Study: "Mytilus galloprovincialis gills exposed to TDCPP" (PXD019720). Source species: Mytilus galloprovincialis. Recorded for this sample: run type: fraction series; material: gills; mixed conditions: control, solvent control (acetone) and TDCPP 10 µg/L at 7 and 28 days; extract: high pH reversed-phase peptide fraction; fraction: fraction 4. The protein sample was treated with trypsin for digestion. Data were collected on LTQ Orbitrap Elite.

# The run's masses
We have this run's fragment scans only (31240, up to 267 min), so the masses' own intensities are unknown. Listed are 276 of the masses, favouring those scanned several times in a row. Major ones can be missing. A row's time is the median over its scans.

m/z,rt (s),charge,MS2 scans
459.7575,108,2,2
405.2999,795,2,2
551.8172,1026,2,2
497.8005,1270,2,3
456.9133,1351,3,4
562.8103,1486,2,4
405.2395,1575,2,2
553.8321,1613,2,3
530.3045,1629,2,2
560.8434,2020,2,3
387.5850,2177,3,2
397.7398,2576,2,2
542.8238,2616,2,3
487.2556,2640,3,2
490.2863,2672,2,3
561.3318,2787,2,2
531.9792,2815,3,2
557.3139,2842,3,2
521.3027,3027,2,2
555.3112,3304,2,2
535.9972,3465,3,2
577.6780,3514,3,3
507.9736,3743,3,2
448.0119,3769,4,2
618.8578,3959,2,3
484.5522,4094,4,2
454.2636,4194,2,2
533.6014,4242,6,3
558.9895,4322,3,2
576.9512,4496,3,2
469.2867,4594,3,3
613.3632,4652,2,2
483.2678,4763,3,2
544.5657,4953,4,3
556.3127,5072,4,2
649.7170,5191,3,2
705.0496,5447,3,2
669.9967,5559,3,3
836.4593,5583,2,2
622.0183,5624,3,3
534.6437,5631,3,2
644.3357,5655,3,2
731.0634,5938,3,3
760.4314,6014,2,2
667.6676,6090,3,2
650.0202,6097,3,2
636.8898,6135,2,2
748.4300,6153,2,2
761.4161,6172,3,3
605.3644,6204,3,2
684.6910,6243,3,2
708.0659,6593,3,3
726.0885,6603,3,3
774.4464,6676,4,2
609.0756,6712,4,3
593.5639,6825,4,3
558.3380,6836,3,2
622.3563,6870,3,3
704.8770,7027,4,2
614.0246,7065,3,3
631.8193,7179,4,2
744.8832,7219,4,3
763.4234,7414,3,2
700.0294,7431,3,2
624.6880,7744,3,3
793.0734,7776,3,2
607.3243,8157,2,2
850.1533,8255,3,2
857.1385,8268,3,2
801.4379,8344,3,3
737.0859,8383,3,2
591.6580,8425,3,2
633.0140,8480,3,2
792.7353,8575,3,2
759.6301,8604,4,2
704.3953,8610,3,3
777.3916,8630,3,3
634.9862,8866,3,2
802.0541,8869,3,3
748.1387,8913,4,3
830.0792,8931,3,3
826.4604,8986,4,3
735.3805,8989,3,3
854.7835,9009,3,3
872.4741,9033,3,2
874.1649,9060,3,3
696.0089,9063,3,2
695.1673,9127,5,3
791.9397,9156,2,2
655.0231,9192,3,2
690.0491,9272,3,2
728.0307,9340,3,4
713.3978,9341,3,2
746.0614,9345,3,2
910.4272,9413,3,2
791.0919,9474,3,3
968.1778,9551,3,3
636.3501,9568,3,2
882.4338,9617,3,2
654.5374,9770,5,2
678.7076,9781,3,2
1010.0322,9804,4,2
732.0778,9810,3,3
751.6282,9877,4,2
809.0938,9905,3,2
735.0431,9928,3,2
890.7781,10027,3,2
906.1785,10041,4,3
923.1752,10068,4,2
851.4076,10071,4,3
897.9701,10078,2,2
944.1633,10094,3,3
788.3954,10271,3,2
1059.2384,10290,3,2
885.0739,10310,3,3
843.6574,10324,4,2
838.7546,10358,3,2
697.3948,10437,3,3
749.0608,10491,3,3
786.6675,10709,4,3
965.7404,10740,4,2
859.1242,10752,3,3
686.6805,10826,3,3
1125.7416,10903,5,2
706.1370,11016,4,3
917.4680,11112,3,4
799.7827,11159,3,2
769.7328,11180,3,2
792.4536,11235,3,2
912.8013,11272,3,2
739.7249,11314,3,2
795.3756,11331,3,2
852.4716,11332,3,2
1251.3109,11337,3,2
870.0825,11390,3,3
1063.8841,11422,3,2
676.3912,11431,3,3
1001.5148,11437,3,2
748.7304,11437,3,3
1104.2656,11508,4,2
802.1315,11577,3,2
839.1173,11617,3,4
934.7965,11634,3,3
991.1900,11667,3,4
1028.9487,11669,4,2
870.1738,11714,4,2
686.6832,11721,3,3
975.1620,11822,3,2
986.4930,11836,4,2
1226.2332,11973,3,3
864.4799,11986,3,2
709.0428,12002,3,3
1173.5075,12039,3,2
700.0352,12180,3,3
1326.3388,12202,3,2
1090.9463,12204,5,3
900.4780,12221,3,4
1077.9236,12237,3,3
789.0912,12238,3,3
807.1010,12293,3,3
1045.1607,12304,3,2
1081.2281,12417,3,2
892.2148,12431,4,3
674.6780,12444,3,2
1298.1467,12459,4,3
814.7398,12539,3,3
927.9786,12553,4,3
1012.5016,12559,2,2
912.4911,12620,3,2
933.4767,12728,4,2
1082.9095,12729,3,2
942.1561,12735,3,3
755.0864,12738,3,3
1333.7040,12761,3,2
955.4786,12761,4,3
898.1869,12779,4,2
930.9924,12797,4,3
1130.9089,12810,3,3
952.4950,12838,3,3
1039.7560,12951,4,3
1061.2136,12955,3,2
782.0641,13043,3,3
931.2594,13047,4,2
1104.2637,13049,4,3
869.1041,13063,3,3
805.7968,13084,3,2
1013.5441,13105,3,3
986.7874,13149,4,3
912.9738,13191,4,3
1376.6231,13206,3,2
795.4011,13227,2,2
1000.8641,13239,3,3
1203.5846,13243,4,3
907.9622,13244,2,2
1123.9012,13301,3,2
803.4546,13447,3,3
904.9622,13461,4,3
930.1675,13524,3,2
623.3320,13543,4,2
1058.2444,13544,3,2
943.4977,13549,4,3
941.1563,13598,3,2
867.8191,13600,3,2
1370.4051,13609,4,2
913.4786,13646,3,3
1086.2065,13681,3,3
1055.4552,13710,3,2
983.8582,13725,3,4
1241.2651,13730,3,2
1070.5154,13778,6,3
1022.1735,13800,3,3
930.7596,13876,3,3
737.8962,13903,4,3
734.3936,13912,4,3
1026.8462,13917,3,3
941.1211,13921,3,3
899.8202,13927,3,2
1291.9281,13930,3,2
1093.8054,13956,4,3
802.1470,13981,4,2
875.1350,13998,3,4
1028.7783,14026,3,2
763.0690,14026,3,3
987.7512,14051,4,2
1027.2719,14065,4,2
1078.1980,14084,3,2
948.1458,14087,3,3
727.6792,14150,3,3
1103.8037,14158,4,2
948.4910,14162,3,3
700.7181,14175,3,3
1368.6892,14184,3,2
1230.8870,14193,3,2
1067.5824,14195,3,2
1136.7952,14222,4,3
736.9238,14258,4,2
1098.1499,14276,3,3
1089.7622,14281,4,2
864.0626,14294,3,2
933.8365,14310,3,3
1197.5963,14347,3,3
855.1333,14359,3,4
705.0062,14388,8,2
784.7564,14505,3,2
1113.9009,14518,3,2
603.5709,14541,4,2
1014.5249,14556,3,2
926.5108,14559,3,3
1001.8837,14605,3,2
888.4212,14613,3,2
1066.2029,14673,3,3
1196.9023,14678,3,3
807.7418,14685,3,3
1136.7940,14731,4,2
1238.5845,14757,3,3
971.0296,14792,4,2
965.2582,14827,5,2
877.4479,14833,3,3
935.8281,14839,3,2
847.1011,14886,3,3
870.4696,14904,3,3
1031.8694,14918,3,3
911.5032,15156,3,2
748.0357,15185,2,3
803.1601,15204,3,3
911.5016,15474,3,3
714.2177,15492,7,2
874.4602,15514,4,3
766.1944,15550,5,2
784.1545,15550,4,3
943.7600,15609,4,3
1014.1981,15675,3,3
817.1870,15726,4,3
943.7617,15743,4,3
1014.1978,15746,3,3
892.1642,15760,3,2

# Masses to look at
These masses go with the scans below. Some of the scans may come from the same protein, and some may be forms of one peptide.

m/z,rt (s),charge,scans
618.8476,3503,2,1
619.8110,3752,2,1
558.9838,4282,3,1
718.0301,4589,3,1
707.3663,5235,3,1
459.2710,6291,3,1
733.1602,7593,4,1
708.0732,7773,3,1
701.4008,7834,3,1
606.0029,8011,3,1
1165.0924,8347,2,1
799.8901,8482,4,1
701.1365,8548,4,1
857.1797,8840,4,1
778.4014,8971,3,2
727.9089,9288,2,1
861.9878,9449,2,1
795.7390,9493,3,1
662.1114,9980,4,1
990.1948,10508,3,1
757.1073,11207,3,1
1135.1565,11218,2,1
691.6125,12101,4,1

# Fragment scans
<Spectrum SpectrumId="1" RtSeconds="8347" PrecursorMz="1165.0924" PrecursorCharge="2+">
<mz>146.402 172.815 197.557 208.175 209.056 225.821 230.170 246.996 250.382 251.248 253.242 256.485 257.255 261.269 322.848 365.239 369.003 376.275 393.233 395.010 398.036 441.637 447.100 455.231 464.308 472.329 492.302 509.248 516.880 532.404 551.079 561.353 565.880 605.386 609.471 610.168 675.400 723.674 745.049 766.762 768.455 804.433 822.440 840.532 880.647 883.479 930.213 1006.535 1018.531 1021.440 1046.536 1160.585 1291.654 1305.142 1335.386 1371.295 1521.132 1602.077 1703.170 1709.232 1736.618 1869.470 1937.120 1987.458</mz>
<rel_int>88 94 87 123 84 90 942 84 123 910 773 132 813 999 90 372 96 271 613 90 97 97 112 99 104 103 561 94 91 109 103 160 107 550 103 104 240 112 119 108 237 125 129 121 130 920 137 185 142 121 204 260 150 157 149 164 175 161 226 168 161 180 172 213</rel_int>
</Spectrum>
Interpreted peaks: 376.275: y1; 561.353: y3; 675.400: y4; 804.433: y5; 1006.535: y7; 393.233: b1; 492.302: b2; 605.386: b3; 768.455: b4; 883.479: b5; 1046.536: b6; 1160.585: b7; 365.239: a1; 464.308: a2; 230.170: cleaved tag
Peptide call: [+229.1629]-YVLYDYNYTTENGQK[+229.1629]
Confidence: 0.99
Close rivals: none close

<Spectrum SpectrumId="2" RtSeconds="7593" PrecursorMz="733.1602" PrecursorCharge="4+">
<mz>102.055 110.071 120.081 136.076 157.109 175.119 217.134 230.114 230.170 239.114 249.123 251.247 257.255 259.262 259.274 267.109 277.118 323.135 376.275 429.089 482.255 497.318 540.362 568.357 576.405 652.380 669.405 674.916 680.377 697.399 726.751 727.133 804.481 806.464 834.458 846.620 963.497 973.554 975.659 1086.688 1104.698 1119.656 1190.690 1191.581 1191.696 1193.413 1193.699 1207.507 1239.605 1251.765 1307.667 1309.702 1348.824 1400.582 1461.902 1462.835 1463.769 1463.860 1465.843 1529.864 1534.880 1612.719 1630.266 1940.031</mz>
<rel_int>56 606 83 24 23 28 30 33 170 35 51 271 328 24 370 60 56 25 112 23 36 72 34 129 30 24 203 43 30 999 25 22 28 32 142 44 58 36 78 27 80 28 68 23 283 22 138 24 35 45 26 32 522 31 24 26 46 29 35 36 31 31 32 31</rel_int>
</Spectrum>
Interpreted peaks: 376.275: y1; 846.620: y3; 975.659: y4; 1104.698: y5; 1251.765: y6; 1348.824: y7; 674.916: y7++; 1461.902: y8; 497.318: b4; 568.357: b5; 697.399: b6; 834.458: b7; 963.497: b8; 482.255: b8++; 1239.605: b10; 1086.688: y5-H2O; 680.377: b6-NH3; 540.362: a5; 669.405: a6; 806.464: a7; 230.114: int AGT; 239.114: int EH-CO; 249.123: int EF-CO; 267.109: int EH; 277.118: int EF; 973.554: int PFEELK[+229.1629]; 102.055: imm E; 110.071: imm H; 120.081: imm F; 230.170: cleaved tag
Peptide call: RQIVAEHEFEAGTLPFEELK[+229.1629]K[+229.1629]
Confidence: 0.99
Close rivals: none close

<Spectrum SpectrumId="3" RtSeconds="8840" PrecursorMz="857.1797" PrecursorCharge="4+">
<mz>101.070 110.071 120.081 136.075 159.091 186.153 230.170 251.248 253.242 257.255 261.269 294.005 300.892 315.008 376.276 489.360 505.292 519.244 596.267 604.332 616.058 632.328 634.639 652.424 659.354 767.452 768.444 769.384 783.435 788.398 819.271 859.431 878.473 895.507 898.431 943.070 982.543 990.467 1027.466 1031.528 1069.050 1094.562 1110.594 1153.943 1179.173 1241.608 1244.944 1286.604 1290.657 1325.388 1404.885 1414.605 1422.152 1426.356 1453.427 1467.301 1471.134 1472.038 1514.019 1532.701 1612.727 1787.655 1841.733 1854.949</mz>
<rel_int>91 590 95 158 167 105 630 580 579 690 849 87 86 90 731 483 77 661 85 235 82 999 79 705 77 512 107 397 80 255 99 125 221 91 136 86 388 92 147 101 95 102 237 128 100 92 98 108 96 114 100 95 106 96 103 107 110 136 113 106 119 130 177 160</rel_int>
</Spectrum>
Interpreted peaks: 376.276: y1; 489.360: y2; 652.424: y3; 767.452: y4; 895.507: y5; 982.543: y6; 1110.594: y7; 519.244: b2; 632.328: b3; 769.384: b4; 898.431: b5; 1027.466: b6; 604.332: a3; 659.354: int GK[+229.1629]ED; 101.070: imm Q; 110.071: imm H; 136.075: imm Y; 159.091: imm W; 230.170: cleaved tag
Peptide call: [+229.1629]-C[+57.0215]EIHEEWAEGK[+229.1629]EDMLQSQDYLK[+229.1629]
Confidence: 0.99
Close rivals: none close

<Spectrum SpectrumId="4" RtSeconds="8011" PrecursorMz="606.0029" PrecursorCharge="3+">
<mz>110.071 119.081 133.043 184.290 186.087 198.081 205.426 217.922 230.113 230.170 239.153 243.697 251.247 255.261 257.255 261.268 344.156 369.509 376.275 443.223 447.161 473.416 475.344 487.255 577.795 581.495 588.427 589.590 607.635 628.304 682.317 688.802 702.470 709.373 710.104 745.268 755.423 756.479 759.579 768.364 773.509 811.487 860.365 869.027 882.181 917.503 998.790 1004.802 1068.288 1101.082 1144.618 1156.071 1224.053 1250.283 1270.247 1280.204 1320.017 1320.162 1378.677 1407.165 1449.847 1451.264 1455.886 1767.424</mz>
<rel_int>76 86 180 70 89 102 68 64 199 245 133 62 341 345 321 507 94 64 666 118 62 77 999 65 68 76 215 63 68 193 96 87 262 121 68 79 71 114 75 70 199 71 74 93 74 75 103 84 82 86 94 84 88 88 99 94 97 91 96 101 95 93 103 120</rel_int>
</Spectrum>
Interpreted peaks: 376.275: y1; 475.344: y2; 588.427: y3; 702.470: y4; 773.509: y5; 230.113: b2; 344.156: b3; 443.223: b4; 628.304: b6; 756.479: y5-NH3; 682.317: b7-NH3; 133.043: imm C(cam); 230.170: cleaved tag
Peptide call: TQNVNAAC[+57.0215]AIANIVK[+229.1629]
Confidence: 0.99
Close rivals: none close

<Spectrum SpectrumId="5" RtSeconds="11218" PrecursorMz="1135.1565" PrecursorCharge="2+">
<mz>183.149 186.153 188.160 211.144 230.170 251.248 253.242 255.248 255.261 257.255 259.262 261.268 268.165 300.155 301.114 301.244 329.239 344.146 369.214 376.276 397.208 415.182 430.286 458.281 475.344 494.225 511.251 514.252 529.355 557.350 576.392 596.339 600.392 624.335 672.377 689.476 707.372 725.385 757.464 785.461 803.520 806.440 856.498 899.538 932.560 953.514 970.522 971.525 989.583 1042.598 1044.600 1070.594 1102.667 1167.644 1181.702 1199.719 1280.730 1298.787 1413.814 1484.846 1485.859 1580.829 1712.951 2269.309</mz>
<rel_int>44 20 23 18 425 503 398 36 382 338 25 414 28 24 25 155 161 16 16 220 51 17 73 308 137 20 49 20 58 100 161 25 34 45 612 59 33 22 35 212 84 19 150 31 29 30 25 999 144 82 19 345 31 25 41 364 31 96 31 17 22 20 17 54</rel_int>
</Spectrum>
Interpreted peaks: 376.276: y1; 475.344: y2; 576.392: y3; 689.476: y4; 803.520: y5; 932.560: y6; 989.583: y7; 1102.667: y8; 1199.719: y9; 1298.787: y10; 1413.814: y11; 1484.846: y12; 1712.951: y14; 329.239: b1; 458.281: b2; 557.350: b3; 672.377: b4; 785.461: b5; 856.498: b6; 971.525: b7; 1070.594: b8; 1167.644: b9; 1280.730: b10; 1580.829: b13; 1181.702: y9-H2O; 953.514: b7-H2O; 301.244: a1; 430.286: a2; 529.355: a3; 757.464: a5; 1042.598: a8; 2269.309: p; 183.149: int PI-CO; 211.144: int PI; 268.165: int PIG; 300.155: int DLA; 301.114: int GEN; 344.146: int EVD; 397.208: int PIGE; 415.182: int DLAD; 511.251: int PIGEN; 624.335: int PIGENL; 230.170: cleaved tag; 1485.859: y12 M+1
Peptide call: [+229.1629]-VEVDLADVPIGENLTVK[+229.1629]
Confidence: 0.99
Close rivals: none close

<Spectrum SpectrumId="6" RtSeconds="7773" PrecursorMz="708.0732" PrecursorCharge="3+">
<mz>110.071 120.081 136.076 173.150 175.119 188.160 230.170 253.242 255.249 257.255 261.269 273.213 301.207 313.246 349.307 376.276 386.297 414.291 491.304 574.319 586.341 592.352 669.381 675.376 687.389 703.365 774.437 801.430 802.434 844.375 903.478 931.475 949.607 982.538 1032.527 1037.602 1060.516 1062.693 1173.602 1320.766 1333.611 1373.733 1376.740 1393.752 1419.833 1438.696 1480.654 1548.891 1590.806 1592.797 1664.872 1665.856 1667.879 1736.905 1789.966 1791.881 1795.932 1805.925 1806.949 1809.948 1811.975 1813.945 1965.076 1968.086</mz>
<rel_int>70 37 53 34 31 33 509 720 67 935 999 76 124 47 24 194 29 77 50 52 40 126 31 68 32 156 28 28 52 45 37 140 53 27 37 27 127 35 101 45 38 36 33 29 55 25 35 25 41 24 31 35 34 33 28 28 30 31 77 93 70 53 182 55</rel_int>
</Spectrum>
Interpreted peaks: 376.276: y1; 491.304: y2; 592.352: y3; 949.607: y4; 1062.693: y5; 1320.766: y7; 1419.833: y8; 1548.891: y9; 301.207: b1; 414.291: b2; 574.319: b3; 703.365: b4; 802.434: b5; 931.475: b6; 1060.516: b7; 1173.602: b8; 273.213: a1; 386.297: a2; 774.437: a5; 903.478: a6; 1032.527: a7; 230.170: cleaved tag
Peptide call: [+229.1629]-ALC[+57.0215]EVEELK[+229.1629]TDK[+229.1629]
Confidence: 0.99
Close rivals: none close

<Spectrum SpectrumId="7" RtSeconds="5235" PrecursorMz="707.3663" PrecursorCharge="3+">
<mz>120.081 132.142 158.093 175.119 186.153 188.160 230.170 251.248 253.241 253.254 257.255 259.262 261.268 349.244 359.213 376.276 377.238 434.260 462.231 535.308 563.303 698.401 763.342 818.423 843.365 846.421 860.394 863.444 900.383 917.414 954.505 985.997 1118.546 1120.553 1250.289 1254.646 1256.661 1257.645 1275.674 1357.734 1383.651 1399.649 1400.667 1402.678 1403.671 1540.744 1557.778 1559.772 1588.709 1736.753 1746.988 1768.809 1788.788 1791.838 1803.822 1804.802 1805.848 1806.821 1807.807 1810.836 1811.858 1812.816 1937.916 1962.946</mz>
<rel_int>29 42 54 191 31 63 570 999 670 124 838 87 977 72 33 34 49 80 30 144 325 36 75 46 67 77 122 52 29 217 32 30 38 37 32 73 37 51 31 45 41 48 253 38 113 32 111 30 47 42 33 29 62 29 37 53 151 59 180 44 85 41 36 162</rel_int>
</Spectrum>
Interpreted peaks: 175.119: y1; 462.231: y4; 763.342: y7; 860.394: y8; 917.414: y9; 1557.778: y13; 377.238: b1; 434.260: b2; 563.303: b3; 846.421: b6; 158.093: y1-NH3; 843.365: y8-NH3; 900.383: y9-NH3; 1256.661: y10-H2O; 1257.645: y10-NH3; 349.244: a1; 535.308: a3; 818.423: a6; 698.401: int PGEK[+229.1629]G; 120.081: imm F; 230.170: cleaved tag
Peptide call: [+229.1629]-FGEPGEK[+229.1629]GPPGM[+15.9949]TGER
Confidence: 0.98
Close rivals: none close

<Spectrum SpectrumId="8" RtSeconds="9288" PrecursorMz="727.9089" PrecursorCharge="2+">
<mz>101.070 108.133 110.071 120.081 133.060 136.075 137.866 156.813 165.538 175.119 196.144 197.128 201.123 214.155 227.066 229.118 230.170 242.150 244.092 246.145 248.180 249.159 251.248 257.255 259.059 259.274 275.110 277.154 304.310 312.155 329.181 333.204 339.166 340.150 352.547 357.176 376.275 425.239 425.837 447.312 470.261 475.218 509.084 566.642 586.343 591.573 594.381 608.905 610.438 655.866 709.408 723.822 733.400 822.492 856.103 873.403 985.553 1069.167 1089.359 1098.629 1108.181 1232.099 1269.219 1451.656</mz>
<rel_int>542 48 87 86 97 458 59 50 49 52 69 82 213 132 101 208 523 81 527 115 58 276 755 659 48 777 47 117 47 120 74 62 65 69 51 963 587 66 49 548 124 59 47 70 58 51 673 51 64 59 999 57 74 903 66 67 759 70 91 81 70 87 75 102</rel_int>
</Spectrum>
Interpreted peaks: 376.275: y1; 447.312: y2; 594.381: y3; 709.408: y4; 822.492: y5; 985.553: y6; 1098.629: y7; 229.118: b2; 357.176: b3; 470.261: b4; 339.166: b3-H2O; 340.150: b3-NH3; 201.123: a2; 329.181: a3; 214.155: int QL-CO; 242.150: int QL; 244.092: int DQ; 249.159: int LY-CO; 277.154: int LY; 101.070: imm Q; 120.081: imm F; 136.075: imm Y; 230.170: cleaved tag
Peptide call: IDQLYLDFAK[+229.1629]
Confidence: 0.99
Close rivals: none close

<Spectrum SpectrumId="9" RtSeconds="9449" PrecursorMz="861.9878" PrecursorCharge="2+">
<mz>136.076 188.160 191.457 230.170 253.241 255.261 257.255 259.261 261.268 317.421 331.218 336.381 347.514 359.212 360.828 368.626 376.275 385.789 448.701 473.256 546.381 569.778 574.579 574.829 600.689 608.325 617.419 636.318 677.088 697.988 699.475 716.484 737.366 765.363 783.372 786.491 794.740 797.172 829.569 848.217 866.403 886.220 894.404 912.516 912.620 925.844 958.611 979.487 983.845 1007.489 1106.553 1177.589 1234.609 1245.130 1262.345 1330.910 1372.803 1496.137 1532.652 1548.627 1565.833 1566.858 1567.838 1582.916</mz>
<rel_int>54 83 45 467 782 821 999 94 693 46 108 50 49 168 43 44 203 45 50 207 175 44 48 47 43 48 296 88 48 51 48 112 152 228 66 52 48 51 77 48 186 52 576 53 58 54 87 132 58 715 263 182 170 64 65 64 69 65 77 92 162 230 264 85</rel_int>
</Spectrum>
Interpreted peaks: 376.275: y1; 546.381: y3; 617.419: y4; 716.484: y5; 829.569: y6; 958.611: y7; 359.212: b1; 473.256: b2; 636.318: b3; 765.363: b4; 894.404: b5; 1007.489: b6; 1106.553: b7; 1177.589: b8; 1234.609: b9; 331.218: a1; 608.325: a3; 737.366: a4; 866.403: a5; 979.487: a6; 136.076: imm Y; 230.170: cleaved tag
Peptide call: [+229.1629]-ENYEELVAGLK[+229.1629]
Confidence: 0.99
Close rivals: none close

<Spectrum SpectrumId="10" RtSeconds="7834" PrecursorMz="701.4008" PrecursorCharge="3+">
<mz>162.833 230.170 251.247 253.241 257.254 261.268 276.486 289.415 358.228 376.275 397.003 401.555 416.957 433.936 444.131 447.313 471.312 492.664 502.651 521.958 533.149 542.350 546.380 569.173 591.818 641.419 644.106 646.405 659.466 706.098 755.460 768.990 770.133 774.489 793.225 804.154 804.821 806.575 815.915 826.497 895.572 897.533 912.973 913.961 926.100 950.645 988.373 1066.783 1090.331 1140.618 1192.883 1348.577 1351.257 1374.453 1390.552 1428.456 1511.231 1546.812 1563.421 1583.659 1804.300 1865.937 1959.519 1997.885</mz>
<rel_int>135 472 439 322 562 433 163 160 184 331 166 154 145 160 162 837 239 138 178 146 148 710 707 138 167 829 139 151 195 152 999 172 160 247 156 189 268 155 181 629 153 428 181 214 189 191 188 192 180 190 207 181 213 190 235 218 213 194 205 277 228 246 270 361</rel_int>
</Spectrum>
Interpreted peaks: 376.275: y1; 447.313: y2; 546.380: y3; 659.466: y4; 774.489: y5; 358.228: b1; 471.312: b2; 542.350: b3; 641.419: b4; 755.460: b5; 826.497: b6; 897.533: b7; 1140.618: b9; 230.170: cleaved tag
Peptide call: [+229.1629]-QLAVNAAQDSTDLVAK[+229.1629]
Confidence: 0.99
Close rivals: none close

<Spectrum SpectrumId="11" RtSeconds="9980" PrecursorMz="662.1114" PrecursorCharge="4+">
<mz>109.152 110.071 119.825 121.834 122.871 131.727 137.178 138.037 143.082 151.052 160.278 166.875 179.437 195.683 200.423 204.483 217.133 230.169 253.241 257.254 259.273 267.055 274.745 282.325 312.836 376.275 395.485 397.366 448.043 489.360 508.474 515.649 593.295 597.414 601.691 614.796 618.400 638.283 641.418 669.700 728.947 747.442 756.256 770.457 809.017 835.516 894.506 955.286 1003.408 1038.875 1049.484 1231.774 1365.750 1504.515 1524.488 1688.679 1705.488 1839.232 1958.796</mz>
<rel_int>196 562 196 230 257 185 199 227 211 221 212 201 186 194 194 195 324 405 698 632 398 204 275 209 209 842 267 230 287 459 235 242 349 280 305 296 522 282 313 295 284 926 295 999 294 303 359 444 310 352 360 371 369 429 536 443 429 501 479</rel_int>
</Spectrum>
Interpreted peaks: 376.275: y1; 489.360: y2; 618.400: y3; 747.442: y4; 894.506: y5; 641.418: b4; 770.457: b5; 110.071: imm H; 230.169: cleaved tag
Peptide call: [+229.1629]-QIVAEHEFEAGTLPFEELK[+229.1629]
Confidence: 0.90
Close rivals: none close

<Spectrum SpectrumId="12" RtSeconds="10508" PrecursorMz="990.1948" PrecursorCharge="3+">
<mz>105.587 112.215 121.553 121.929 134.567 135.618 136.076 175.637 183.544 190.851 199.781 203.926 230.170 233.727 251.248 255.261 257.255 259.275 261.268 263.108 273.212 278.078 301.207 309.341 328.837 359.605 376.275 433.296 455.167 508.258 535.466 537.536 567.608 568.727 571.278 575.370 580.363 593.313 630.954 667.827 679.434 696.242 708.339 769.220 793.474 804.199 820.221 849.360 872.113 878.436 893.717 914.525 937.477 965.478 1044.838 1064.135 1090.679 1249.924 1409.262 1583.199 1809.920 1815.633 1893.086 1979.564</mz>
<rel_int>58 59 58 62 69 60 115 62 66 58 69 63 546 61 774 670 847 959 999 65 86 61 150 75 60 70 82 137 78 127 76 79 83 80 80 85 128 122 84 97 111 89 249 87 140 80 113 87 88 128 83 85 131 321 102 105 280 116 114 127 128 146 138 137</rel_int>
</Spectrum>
Interpreted peaks: 376.275: y1; 433.296: y2; 580.363: y3; 679.434: y4; 793.474: y5; 1090.679: y8; 301.207: b1; 593.313: b3; 708.339: b4; 878.436: b6; 965.478: b7; 273.212: a1; 937.477: a7; 136.076: imm Y; 230.170: cleaved tag
Peptide call: [+229.1629]-AYEDLGSPSSIREEDLAINVFGK[+229.1629]
Confidence: 0.99
Close rivals: none close

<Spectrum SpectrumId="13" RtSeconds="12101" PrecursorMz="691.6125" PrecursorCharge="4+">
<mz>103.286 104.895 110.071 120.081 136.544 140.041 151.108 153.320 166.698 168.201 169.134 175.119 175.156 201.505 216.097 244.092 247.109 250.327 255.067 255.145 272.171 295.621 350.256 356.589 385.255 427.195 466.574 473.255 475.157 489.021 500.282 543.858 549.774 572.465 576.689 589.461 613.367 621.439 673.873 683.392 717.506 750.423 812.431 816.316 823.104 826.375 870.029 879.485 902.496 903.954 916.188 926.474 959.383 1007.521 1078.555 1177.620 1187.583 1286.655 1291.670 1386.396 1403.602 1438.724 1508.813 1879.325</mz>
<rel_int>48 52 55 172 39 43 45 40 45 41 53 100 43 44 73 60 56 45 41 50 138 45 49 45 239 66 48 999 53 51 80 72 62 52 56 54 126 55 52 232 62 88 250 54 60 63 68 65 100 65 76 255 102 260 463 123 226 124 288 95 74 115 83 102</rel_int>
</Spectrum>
Interpreted peaks: 175.119: y1; 272.171: y2; 385.255: y3; 500.282: y4; 613.367: y5; 750.423: y6; 1007.521: y8; 1078.555: y9; 1177.620: y10; 1291.670: y11; 1438.724: y12; 473.255: b2; 683.392: b4; 812.431: b5; 926.474: b6; 255.145: y2-NH3; 1286.655: b21-NH3++; 216.097: int NT; 244.092: int EN; 110.071: imm H; 120.081: imm F
Peptide call: [+229.1629]-ENPLENLNTAFNVAEQHLDIPR
Confidence: 0.99
Close rivals: none close

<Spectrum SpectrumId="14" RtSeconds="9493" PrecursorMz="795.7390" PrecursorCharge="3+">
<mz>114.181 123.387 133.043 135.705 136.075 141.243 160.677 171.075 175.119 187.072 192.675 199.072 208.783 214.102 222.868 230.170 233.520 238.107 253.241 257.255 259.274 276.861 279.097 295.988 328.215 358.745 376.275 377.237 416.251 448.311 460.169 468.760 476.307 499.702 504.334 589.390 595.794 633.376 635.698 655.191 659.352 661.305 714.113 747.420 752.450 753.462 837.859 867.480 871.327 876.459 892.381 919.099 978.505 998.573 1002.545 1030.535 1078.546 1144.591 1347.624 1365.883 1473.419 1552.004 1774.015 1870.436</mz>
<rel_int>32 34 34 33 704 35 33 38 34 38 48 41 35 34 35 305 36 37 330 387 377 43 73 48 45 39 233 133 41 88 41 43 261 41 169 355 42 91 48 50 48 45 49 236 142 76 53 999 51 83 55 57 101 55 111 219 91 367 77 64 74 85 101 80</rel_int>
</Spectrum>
Interpreted peaks: 376.275: y1; 504.334: y2; 633.376: y3; 747.420: y4; 876.459: y5; 1078.546: y7; 377.237: b1; 476.307: b2; 589.390: b3; 752.450: b4; 867.480: b5; 1030.535: b6; 1144.591: b7; 448.311: a2; 1002.545: a6; 279.097: int YD; 136.075: imm Y; 230.170: cleaved tag
Peptide call: [+229.1629]-FVLYDYNYTTENEQK[+229.1629]
Confidence: 0.99
Close rivals: none close

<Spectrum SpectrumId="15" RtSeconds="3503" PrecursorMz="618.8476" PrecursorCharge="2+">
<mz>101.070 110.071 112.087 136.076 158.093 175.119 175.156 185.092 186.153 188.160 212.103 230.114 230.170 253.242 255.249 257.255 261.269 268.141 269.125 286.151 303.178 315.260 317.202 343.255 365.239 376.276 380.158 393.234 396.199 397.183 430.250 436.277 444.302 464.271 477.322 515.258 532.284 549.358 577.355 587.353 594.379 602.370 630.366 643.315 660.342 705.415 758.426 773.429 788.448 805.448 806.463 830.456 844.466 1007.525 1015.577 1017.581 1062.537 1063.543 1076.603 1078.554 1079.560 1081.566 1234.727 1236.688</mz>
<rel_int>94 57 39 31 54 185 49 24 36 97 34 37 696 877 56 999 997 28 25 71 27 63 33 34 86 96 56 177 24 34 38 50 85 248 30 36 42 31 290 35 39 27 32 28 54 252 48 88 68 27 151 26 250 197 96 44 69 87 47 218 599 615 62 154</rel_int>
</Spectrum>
Interpreted peaks: 175.119: y1; 303.178: y2; 532.284: y4; 660.342: y5; 773.429: y6; 844.466: y7; 393.234: b1; 464.271: b2; 577.355: b3; 705.415: b4; 806.463: b5; 158.093: y1-NH3; 286.151: y2-NH3; 515.258: y4-NH3; 643.315: y5-NH3; 788.448: b5-H2O; 365.239: a1; 436.277: a2; 549.358: a3; 1236.688: p; 101.070: imm Q; 112.087: imm R-NH3; 136.076: imm Y; 230.170: cleaved tag
Peptide call: [+229.1629]-YALQTQQR
Confidence: 0.99
Close rivals: none close

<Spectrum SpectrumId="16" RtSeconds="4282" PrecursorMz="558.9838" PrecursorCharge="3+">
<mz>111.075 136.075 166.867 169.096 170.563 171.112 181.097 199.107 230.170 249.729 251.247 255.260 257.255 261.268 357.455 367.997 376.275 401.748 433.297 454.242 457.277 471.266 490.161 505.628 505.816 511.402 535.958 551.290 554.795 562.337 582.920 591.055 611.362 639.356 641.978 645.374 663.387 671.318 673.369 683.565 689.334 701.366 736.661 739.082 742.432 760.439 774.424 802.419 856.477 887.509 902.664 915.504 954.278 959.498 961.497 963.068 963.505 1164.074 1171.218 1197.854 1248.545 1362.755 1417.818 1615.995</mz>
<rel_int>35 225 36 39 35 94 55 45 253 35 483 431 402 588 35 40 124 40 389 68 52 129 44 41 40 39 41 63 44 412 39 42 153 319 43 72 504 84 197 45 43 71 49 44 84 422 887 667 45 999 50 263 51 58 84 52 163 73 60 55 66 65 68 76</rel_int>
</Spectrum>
Interpreted peaks: 376.275: y1; 433.297: y2; 562.337: y3; 663.387: y4; 760.439: y5; 471.266: b4; 639.356: b6; 802.419: b7; 915.504: b8; 645.374: y4-H2O; 742.432: y5-H2O; 454.242: b4-NH3; 551.290: b5-NH3; 611.362: a6; 774.424: a7; 887.509: a8; 136.075: imm Y; 230.170: cleaved tag
Peptide call: LSNRPAYLPTEGK[+229.1629]
Confidence: 0.99
Close rivals: none close

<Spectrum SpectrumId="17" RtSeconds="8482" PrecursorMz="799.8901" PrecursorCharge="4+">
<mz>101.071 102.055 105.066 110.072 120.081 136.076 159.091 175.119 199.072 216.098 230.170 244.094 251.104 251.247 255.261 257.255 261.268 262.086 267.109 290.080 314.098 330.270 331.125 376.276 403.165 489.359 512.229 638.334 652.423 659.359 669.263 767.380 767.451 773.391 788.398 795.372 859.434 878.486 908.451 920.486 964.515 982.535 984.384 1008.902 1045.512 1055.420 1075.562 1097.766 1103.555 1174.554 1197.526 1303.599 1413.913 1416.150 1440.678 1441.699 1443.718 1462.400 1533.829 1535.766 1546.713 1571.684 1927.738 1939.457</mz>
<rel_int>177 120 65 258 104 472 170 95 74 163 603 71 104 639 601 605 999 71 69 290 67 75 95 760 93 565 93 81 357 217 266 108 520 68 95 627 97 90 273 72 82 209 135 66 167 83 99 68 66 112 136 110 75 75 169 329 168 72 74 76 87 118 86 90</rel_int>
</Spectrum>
Against scan 3, the neutral mass is about 229.16 Da lighter. The peaks in common include that scan's y1, y2, y3, y4 and y6. Moved by the same mass: scan 3's b2 to 290.080, b3 to 403.165, b5 to 669.263.
Interpreted peaks: 376.276: y1; 489.359: y2; 652.423: y3; 767.451: y4; 982.535: y6; 290.080: b2; 403.165: b3; 669.263: b5; 984.384: b7; 1055.420: b8; 878.486: y5-NH3; 964.515: y6-H2O; 262.086: a2; 331.125: int SQD; 659.359: int GK[+229.1629]ED; 101.071: imm Q; 102.055: imm E; 110.072: imm H; 136.076: imm Y; 159.091: imm W; 230.170: cleaved tag
Peptide call: C[+57.0215]EIHEEWAEGK[+229.1629]EDMLQSQDYLK[+229.1629]
Confidence: 0.90
Close rivals: none close

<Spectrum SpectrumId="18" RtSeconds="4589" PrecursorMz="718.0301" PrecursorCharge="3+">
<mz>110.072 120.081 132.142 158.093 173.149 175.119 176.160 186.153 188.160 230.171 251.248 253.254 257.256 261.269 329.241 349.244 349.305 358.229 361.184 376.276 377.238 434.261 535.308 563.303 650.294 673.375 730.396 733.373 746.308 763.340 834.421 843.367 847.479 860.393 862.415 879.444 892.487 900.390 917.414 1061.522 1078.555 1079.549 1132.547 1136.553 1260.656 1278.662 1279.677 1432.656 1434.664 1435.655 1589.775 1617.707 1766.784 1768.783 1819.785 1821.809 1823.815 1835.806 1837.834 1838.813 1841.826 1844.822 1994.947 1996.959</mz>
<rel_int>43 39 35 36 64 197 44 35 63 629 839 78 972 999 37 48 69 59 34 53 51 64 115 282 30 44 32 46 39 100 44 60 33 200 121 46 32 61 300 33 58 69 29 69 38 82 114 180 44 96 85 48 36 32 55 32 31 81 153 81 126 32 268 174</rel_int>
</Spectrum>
Relative to scan 7, this peptide measures about 31.99 Da heavier. Recurring here: that scan's b1, b2, b3, y1 and y7. Shifted by that mass: that scan's y13 to 1589.775.
Interpreted peaks: 175.119: y1; 361.184: y3; 650.294: y6; 763.340: y7; 1589.775: y13; 377.238: b1; 434.261: b2; 563.303: b3; 733.373: b5; 862.415: b6; 158.093: y1-NH3; 746.308: y7-NH3; 349.244: a1; 535.308: a3; 834.421: a6; 120.081: imm F; 230.171: cleaved tag
Peptide call: [+229.1629]-FGEP[+15.9949]GEK[+229.1629]GP[+15.9949]P[+15.9949]GMTGER
Confidence: 0.70
Close rivals: none close

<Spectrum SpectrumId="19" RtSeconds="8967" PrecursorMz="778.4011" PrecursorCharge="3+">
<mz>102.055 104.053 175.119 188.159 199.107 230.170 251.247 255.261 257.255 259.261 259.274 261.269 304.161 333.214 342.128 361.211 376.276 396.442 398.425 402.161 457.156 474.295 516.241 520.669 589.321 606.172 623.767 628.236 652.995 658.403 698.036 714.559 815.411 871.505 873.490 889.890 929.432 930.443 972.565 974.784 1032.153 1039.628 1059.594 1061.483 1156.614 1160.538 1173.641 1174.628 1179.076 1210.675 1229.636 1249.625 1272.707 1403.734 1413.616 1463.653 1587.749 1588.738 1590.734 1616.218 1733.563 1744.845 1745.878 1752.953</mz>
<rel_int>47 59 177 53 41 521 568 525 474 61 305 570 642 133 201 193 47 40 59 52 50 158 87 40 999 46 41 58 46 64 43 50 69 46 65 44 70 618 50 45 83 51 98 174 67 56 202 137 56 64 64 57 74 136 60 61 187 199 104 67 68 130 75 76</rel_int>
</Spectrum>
Interpreted peaks: 175.119: y1; 304.161: y2; 516.241: y4; 873.490: y5; 972.565: y6; 1059.594: y7; 1173.641: y8; 1272.707: y9; 361.211: b1; 474.295: b2; 589.321: b3; 815.411: b5; 930.443: b6; 1061.483: b7; 402.161: y3-NH3; 1156.614: y8-NH3; 333.214: a1; 342.128: int DPE; 457.156: int DPED; 658.403: int NSVK[+229.1629]; 102.055: imm E; 104.053: imm M; 230.170: cleaved tag
Peptide call: [+229.1629]-MLDPEDMVNSVK[+229.1629]PDER
Confidence: 0.99
Close rivals: none close

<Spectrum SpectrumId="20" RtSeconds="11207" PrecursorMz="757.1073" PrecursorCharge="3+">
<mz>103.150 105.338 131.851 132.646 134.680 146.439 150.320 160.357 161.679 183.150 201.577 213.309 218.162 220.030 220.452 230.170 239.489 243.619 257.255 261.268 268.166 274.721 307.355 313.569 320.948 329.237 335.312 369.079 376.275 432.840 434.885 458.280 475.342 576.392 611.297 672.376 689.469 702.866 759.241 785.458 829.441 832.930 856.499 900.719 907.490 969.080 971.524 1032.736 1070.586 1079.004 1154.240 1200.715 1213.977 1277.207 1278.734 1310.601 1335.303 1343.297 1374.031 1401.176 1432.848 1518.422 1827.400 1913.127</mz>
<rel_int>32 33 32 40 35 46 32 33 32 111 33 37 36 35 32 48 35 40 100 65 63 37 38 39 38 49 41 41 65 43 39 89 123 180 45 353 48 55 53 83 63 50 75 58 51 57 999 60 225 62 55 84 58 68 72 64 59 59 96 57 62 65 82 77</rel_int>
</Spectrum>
Same neutral mass as scan 5, in a different charge state and at about the same time. Recurring here: that scan's b5, b6, b7, b8, y1, y2, y3 and y4.
Interpreted peaks: 376.275: y1; 475.342: y2; 576.392: y3; 689.469: y4; 329.237: b1; 458.280: b2; 672.376: b4; 785.458: b5; 856.499: b6; 971.524: b7; 1070.586: b8; 268.166: int PIG; 230.170: cleaved tag
Peptide call: [+229.1629]-VEVDLADVPIGENLTVK[+229.1629]
Confidence: 0.99
Close rivals: none close

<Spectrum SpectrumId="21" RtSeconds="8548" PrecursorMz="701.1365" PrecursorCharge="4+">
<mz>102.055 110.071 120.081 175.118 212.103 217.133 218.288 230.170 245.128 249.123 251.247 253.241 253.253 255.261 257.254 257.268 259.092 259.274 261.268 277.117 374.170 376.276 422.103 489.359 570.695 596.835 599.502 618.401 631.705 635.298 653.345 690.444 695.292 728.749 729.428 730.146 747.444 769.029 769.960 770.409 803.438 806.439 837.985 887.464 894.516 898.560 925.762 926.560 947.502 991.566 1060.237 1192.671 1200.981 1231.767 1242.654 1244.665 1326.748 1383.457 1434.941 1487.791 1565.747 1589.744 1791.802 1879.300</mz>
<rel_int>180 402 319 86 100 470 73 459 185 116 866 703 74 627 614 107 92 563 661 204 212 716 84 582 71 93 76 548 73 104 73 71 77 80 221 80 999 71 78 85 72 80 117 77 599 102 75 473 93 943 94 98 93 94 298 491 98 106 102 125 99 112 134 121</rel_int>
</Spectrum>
Against scan 11, this peptide measures about 156.10 Da heavier. Shared peaks include that scan's y1, y2, y3, y4 and y5. Moved by the same mass: that scan's b5 to 926.560 (b6 here).
Interpreted peaks: 376.276: y1; 489.359: y2; 618.401: y3; 747.444: y4; 894.516: y5; 991.566: y6; 926.560: b6; 1192.671: b8; 596.835: b8++; 770.409: b11++; 729.428: y4-H2O; 898.560: a6; 374.170: int PFE; 102.055: imm E; 110.071: imm H; 120.081: imm F; 230.170: cleaved tag
Peptide call: [+229.1629]-RQIVAEHEFEAGTLPFEELK[+229.1629]
Confidence: 0.90
Close rivals: none close

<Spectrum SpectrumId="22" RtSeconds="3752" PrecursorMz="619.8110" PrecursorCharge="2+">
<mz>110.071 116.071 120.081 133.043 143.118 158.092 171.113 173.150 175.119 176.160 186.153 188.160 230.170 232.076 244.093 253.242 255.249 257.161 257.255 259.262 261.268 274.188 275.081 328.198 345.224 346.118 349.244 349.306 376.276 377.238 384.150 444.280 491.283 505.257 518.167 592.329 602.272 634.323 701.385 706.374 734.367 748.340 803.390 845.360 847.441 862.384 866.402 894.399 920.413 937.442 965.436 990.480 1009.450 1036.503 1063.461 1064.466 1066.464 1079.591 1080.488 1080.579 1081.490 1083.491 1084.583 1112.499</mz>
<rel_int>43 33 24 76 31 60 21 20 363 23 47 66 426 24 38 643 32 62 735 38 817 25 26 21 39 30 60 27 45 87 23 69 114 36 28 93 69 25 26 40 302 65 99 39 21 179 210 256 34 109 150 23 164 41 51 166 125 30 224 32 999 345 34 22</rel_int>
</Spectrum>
Interpreted peaks: 175.119: y1; 274.188: y2; 345.224: y3; 505.257: y4; 748.340: y6; 862.384: y7; 377.238: b1; 491.283: b2; 734.367: b4; 894.399: b5; 965.436: b6; 158.092: y1-NH3; 257.161: y2-NH3; 328.198: y3-NH3; 602.272: y5-NH3; 845.360: y7-NH3; 349.244: a1; 592.329: a3; 706.374: a4; 866.402: a5; 937.442: a6; 346.118: int NC[+57.0215]A; 518.167: int NENC[+57.0215]; 120.081: imm F; 133.043: imm C(cam); 230.170: cleaved tag
Peptide call: [+229.1629]-FNENC[+57.0215]AVR
Confidence: 0.99
Close rivals: none close

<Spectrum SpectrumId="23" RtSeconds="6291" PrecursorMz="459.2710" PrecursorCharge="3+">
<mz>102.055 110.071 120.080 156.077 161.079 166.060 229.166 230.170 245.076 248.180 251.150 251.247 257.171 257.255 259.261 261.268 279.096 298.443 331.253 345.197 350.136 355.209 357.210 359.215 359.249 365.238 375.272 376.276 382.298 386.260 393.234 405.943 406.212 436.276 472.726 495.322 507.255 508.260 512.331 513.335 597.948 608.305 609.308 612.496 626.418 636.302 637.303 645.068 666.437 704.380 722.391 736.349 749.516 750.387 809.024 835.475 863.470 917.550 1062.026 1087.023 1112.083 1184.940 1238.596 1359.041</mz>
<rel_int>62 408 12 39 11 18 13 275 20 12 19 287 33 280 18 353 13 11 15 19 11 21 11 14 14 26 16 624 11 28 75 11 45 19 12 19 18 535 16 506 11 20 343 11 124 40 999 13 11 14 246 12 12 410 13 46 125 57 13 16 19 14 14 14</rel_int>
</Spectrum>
Interpreted peaks: 376.276: y1; 513.335: y2; 257.171: y2++; 626.418: y3; 393.234: b1; 508.260: b2; 637.303: b3; 750.387: b4; 863.470: b5; 359.249: y1-NH3; 495.322: y2-H2O; 365.238: a1; 609.308: a3; 722.391: a4; 835.475: a5; 245.076: int DE; 251.150: int LH; 102.055: imm E; 110.071: imm H; 230.170: cleaved tag
Peptide call: [+229.1629]-YDELLHK[+229.1629]
Confidence: 0.99
Close rivals: none close

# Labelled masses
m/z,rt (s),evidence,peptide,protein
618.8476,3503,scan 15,[+229.1629]-YALQTQQR,Acetyl-CoA acyltransferase 2 (A0A8B6C5G7)
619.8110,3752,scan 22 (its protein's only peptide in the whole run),[+229.1629]-FNENC[+57.0215]AVR,Galectin (A0A0C5Q4G0) (rests on one peptide)
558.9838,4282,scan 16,LSNRPAYLPTEGK[+229.1629],Actinin alpha (A0A8B6H3U1)
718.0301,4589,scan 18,[+229.1629]-FGEP[+15.9949]GEK[+229.1629]GP[+15.9949]P[+15.9949]GMTGER (uncertain),"Collagen, type IX, alpha (A0A8B6GDL1), if the peptide is right"
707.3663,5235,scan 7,[+229.1629]-FGEPGEK[+229.1629]GPPGM[+15.9949]TGER,"Collagen, type IX, alpha (A0A8B6GDL1)"
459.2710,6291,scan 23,[+229.1629]-YDELLHK[+229.1629],Shootin-1 (A0A8B6HQX5)
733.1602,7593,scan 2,RQIVAEHEFEAGTLPFEELK[+229.1629]K[+229.1629],Cofilin (A0A8B6CVU1)
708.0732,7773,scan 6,[+229.1629]-ALC[+57.0215]EVEELK[+229.1629]TDK[+229.1629],Shootin-1 (A0A8B6HQX5)
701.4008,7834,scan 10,[+229.1629]-QLAVNAAQDSTDLVAK[+229.1629],T-complex protein 1 subunit alpha (A0A8B6DIG2)
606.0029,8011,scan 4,TQNVNAAC[+57.0215]AIANIVK[+229.1629],T-complex protein 1 subunit alpha (A0A8B6DIG2)
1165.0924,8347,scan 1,[+229.1629]-YVLYDYNYTTENGQK[+229.1629],Cofilin (A0A8B6CVU1)
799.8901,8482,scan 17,C[+57.0215]EIHEEWAEGK[+229.1629]EDMLQSQDYLK[+229.1629],Actinin alpha (A0A8B6H3U1)
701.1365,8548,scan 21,[+229.1629]-RQIVAEHEFEAGTLPFEELK[+229.1629],Cofilin (A0A8B6CVU1)
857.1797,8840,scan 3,[+229.1629]-C[+57.0215]EIHEEWAEGK[+229.1629]EDMLQSQDYLK[+229.1629],Actinin alpha (A0A8B6H3U1)
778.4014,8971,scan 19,[+229.1629]-MLDPEDMVNSVK[+229.1629]PDER,Actinin alpha (A0A8B6H3U1)
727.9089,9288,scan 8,IDQLYLDFAK[+229.1629],Actinin alpha (A0A8B6H3U1)
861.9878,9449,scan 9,[+229.1629]-ENYEELVAGLK[+229.1629],"Collagen, type IX, alpha (A0A8B6GDL1)"
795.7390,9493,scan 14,[+229.1629]-FVLYDYNYTTENEQK[+229.1629],a variant or close relative of Cofilin (A0A8B6CVU1)
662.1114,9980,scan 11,[+229.1629]-QIVAEHEFEAGTLPFEELK[+229.1629],Cofilin (A0A8B6CVU1)
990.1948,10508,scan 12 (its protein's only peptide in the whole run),[+229.1629]-AYEDLGSPSSIREEDLAINVFGK[+229.1629],2'-5'-oligoadenylate synthetase 1 domain-containing protein (A0A8B6D4F3) (rests on one peptide)
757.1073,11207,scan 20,[+229.1629]-VEVDLADVPIGENLTVK[+229.1629],Ubiquinol-cytochrome c reductase iron-sulfur subunit (A0A8B6CGQ6)
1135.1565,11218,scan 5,[+229.1629]-VEVDLADVPIGENLTVK[+229.1629],Ubiquinol-cytochrome c reductase iron-sulfur subunit (A0A8B6CGQ6)
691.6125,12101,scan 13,[+229.1629]-ENPLENLNTAFNVAEQHLDIPR,Actinin alpha (A0A8B6H3U1)

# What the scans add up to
- Scans 1, 2, 11, 14 and 21: 5 peptides of Cofilin (MGAL_10B014486, A0A8B6CVU1) or of its close relatives.
- Scans 3, 8, 13, 16, 17 and 19: 5 peptides of Actinin alpha (MGAL_10B074205, A0A8B6H3U1). These scans cover residues 9-46, 157-169, 213-234 and 317-326 of its 701 residues.
- Scans 4 and 10: 2 peptides of T-complex protein 1 subunit alpha (MGAL_10B085441, A0A8B6DIG2). These scans cover residues 22-36 and 462-477 of its 566 residues.
- Scans 6 and 23: 2 peptides of Shootin-1 (MGAL_10B072167, A0A8B6HQX5). These scans cover residues 26-32 and 266-277 of its 453 residues.
- Scans 7 and 9: 2 peptides of Collagen, type IX, alpha (MGAL_10B012587, A0A8B6GDL1). These scans cover residues 842-852 and 872-887 of its 1000 residues. Scan 18 may belong here too.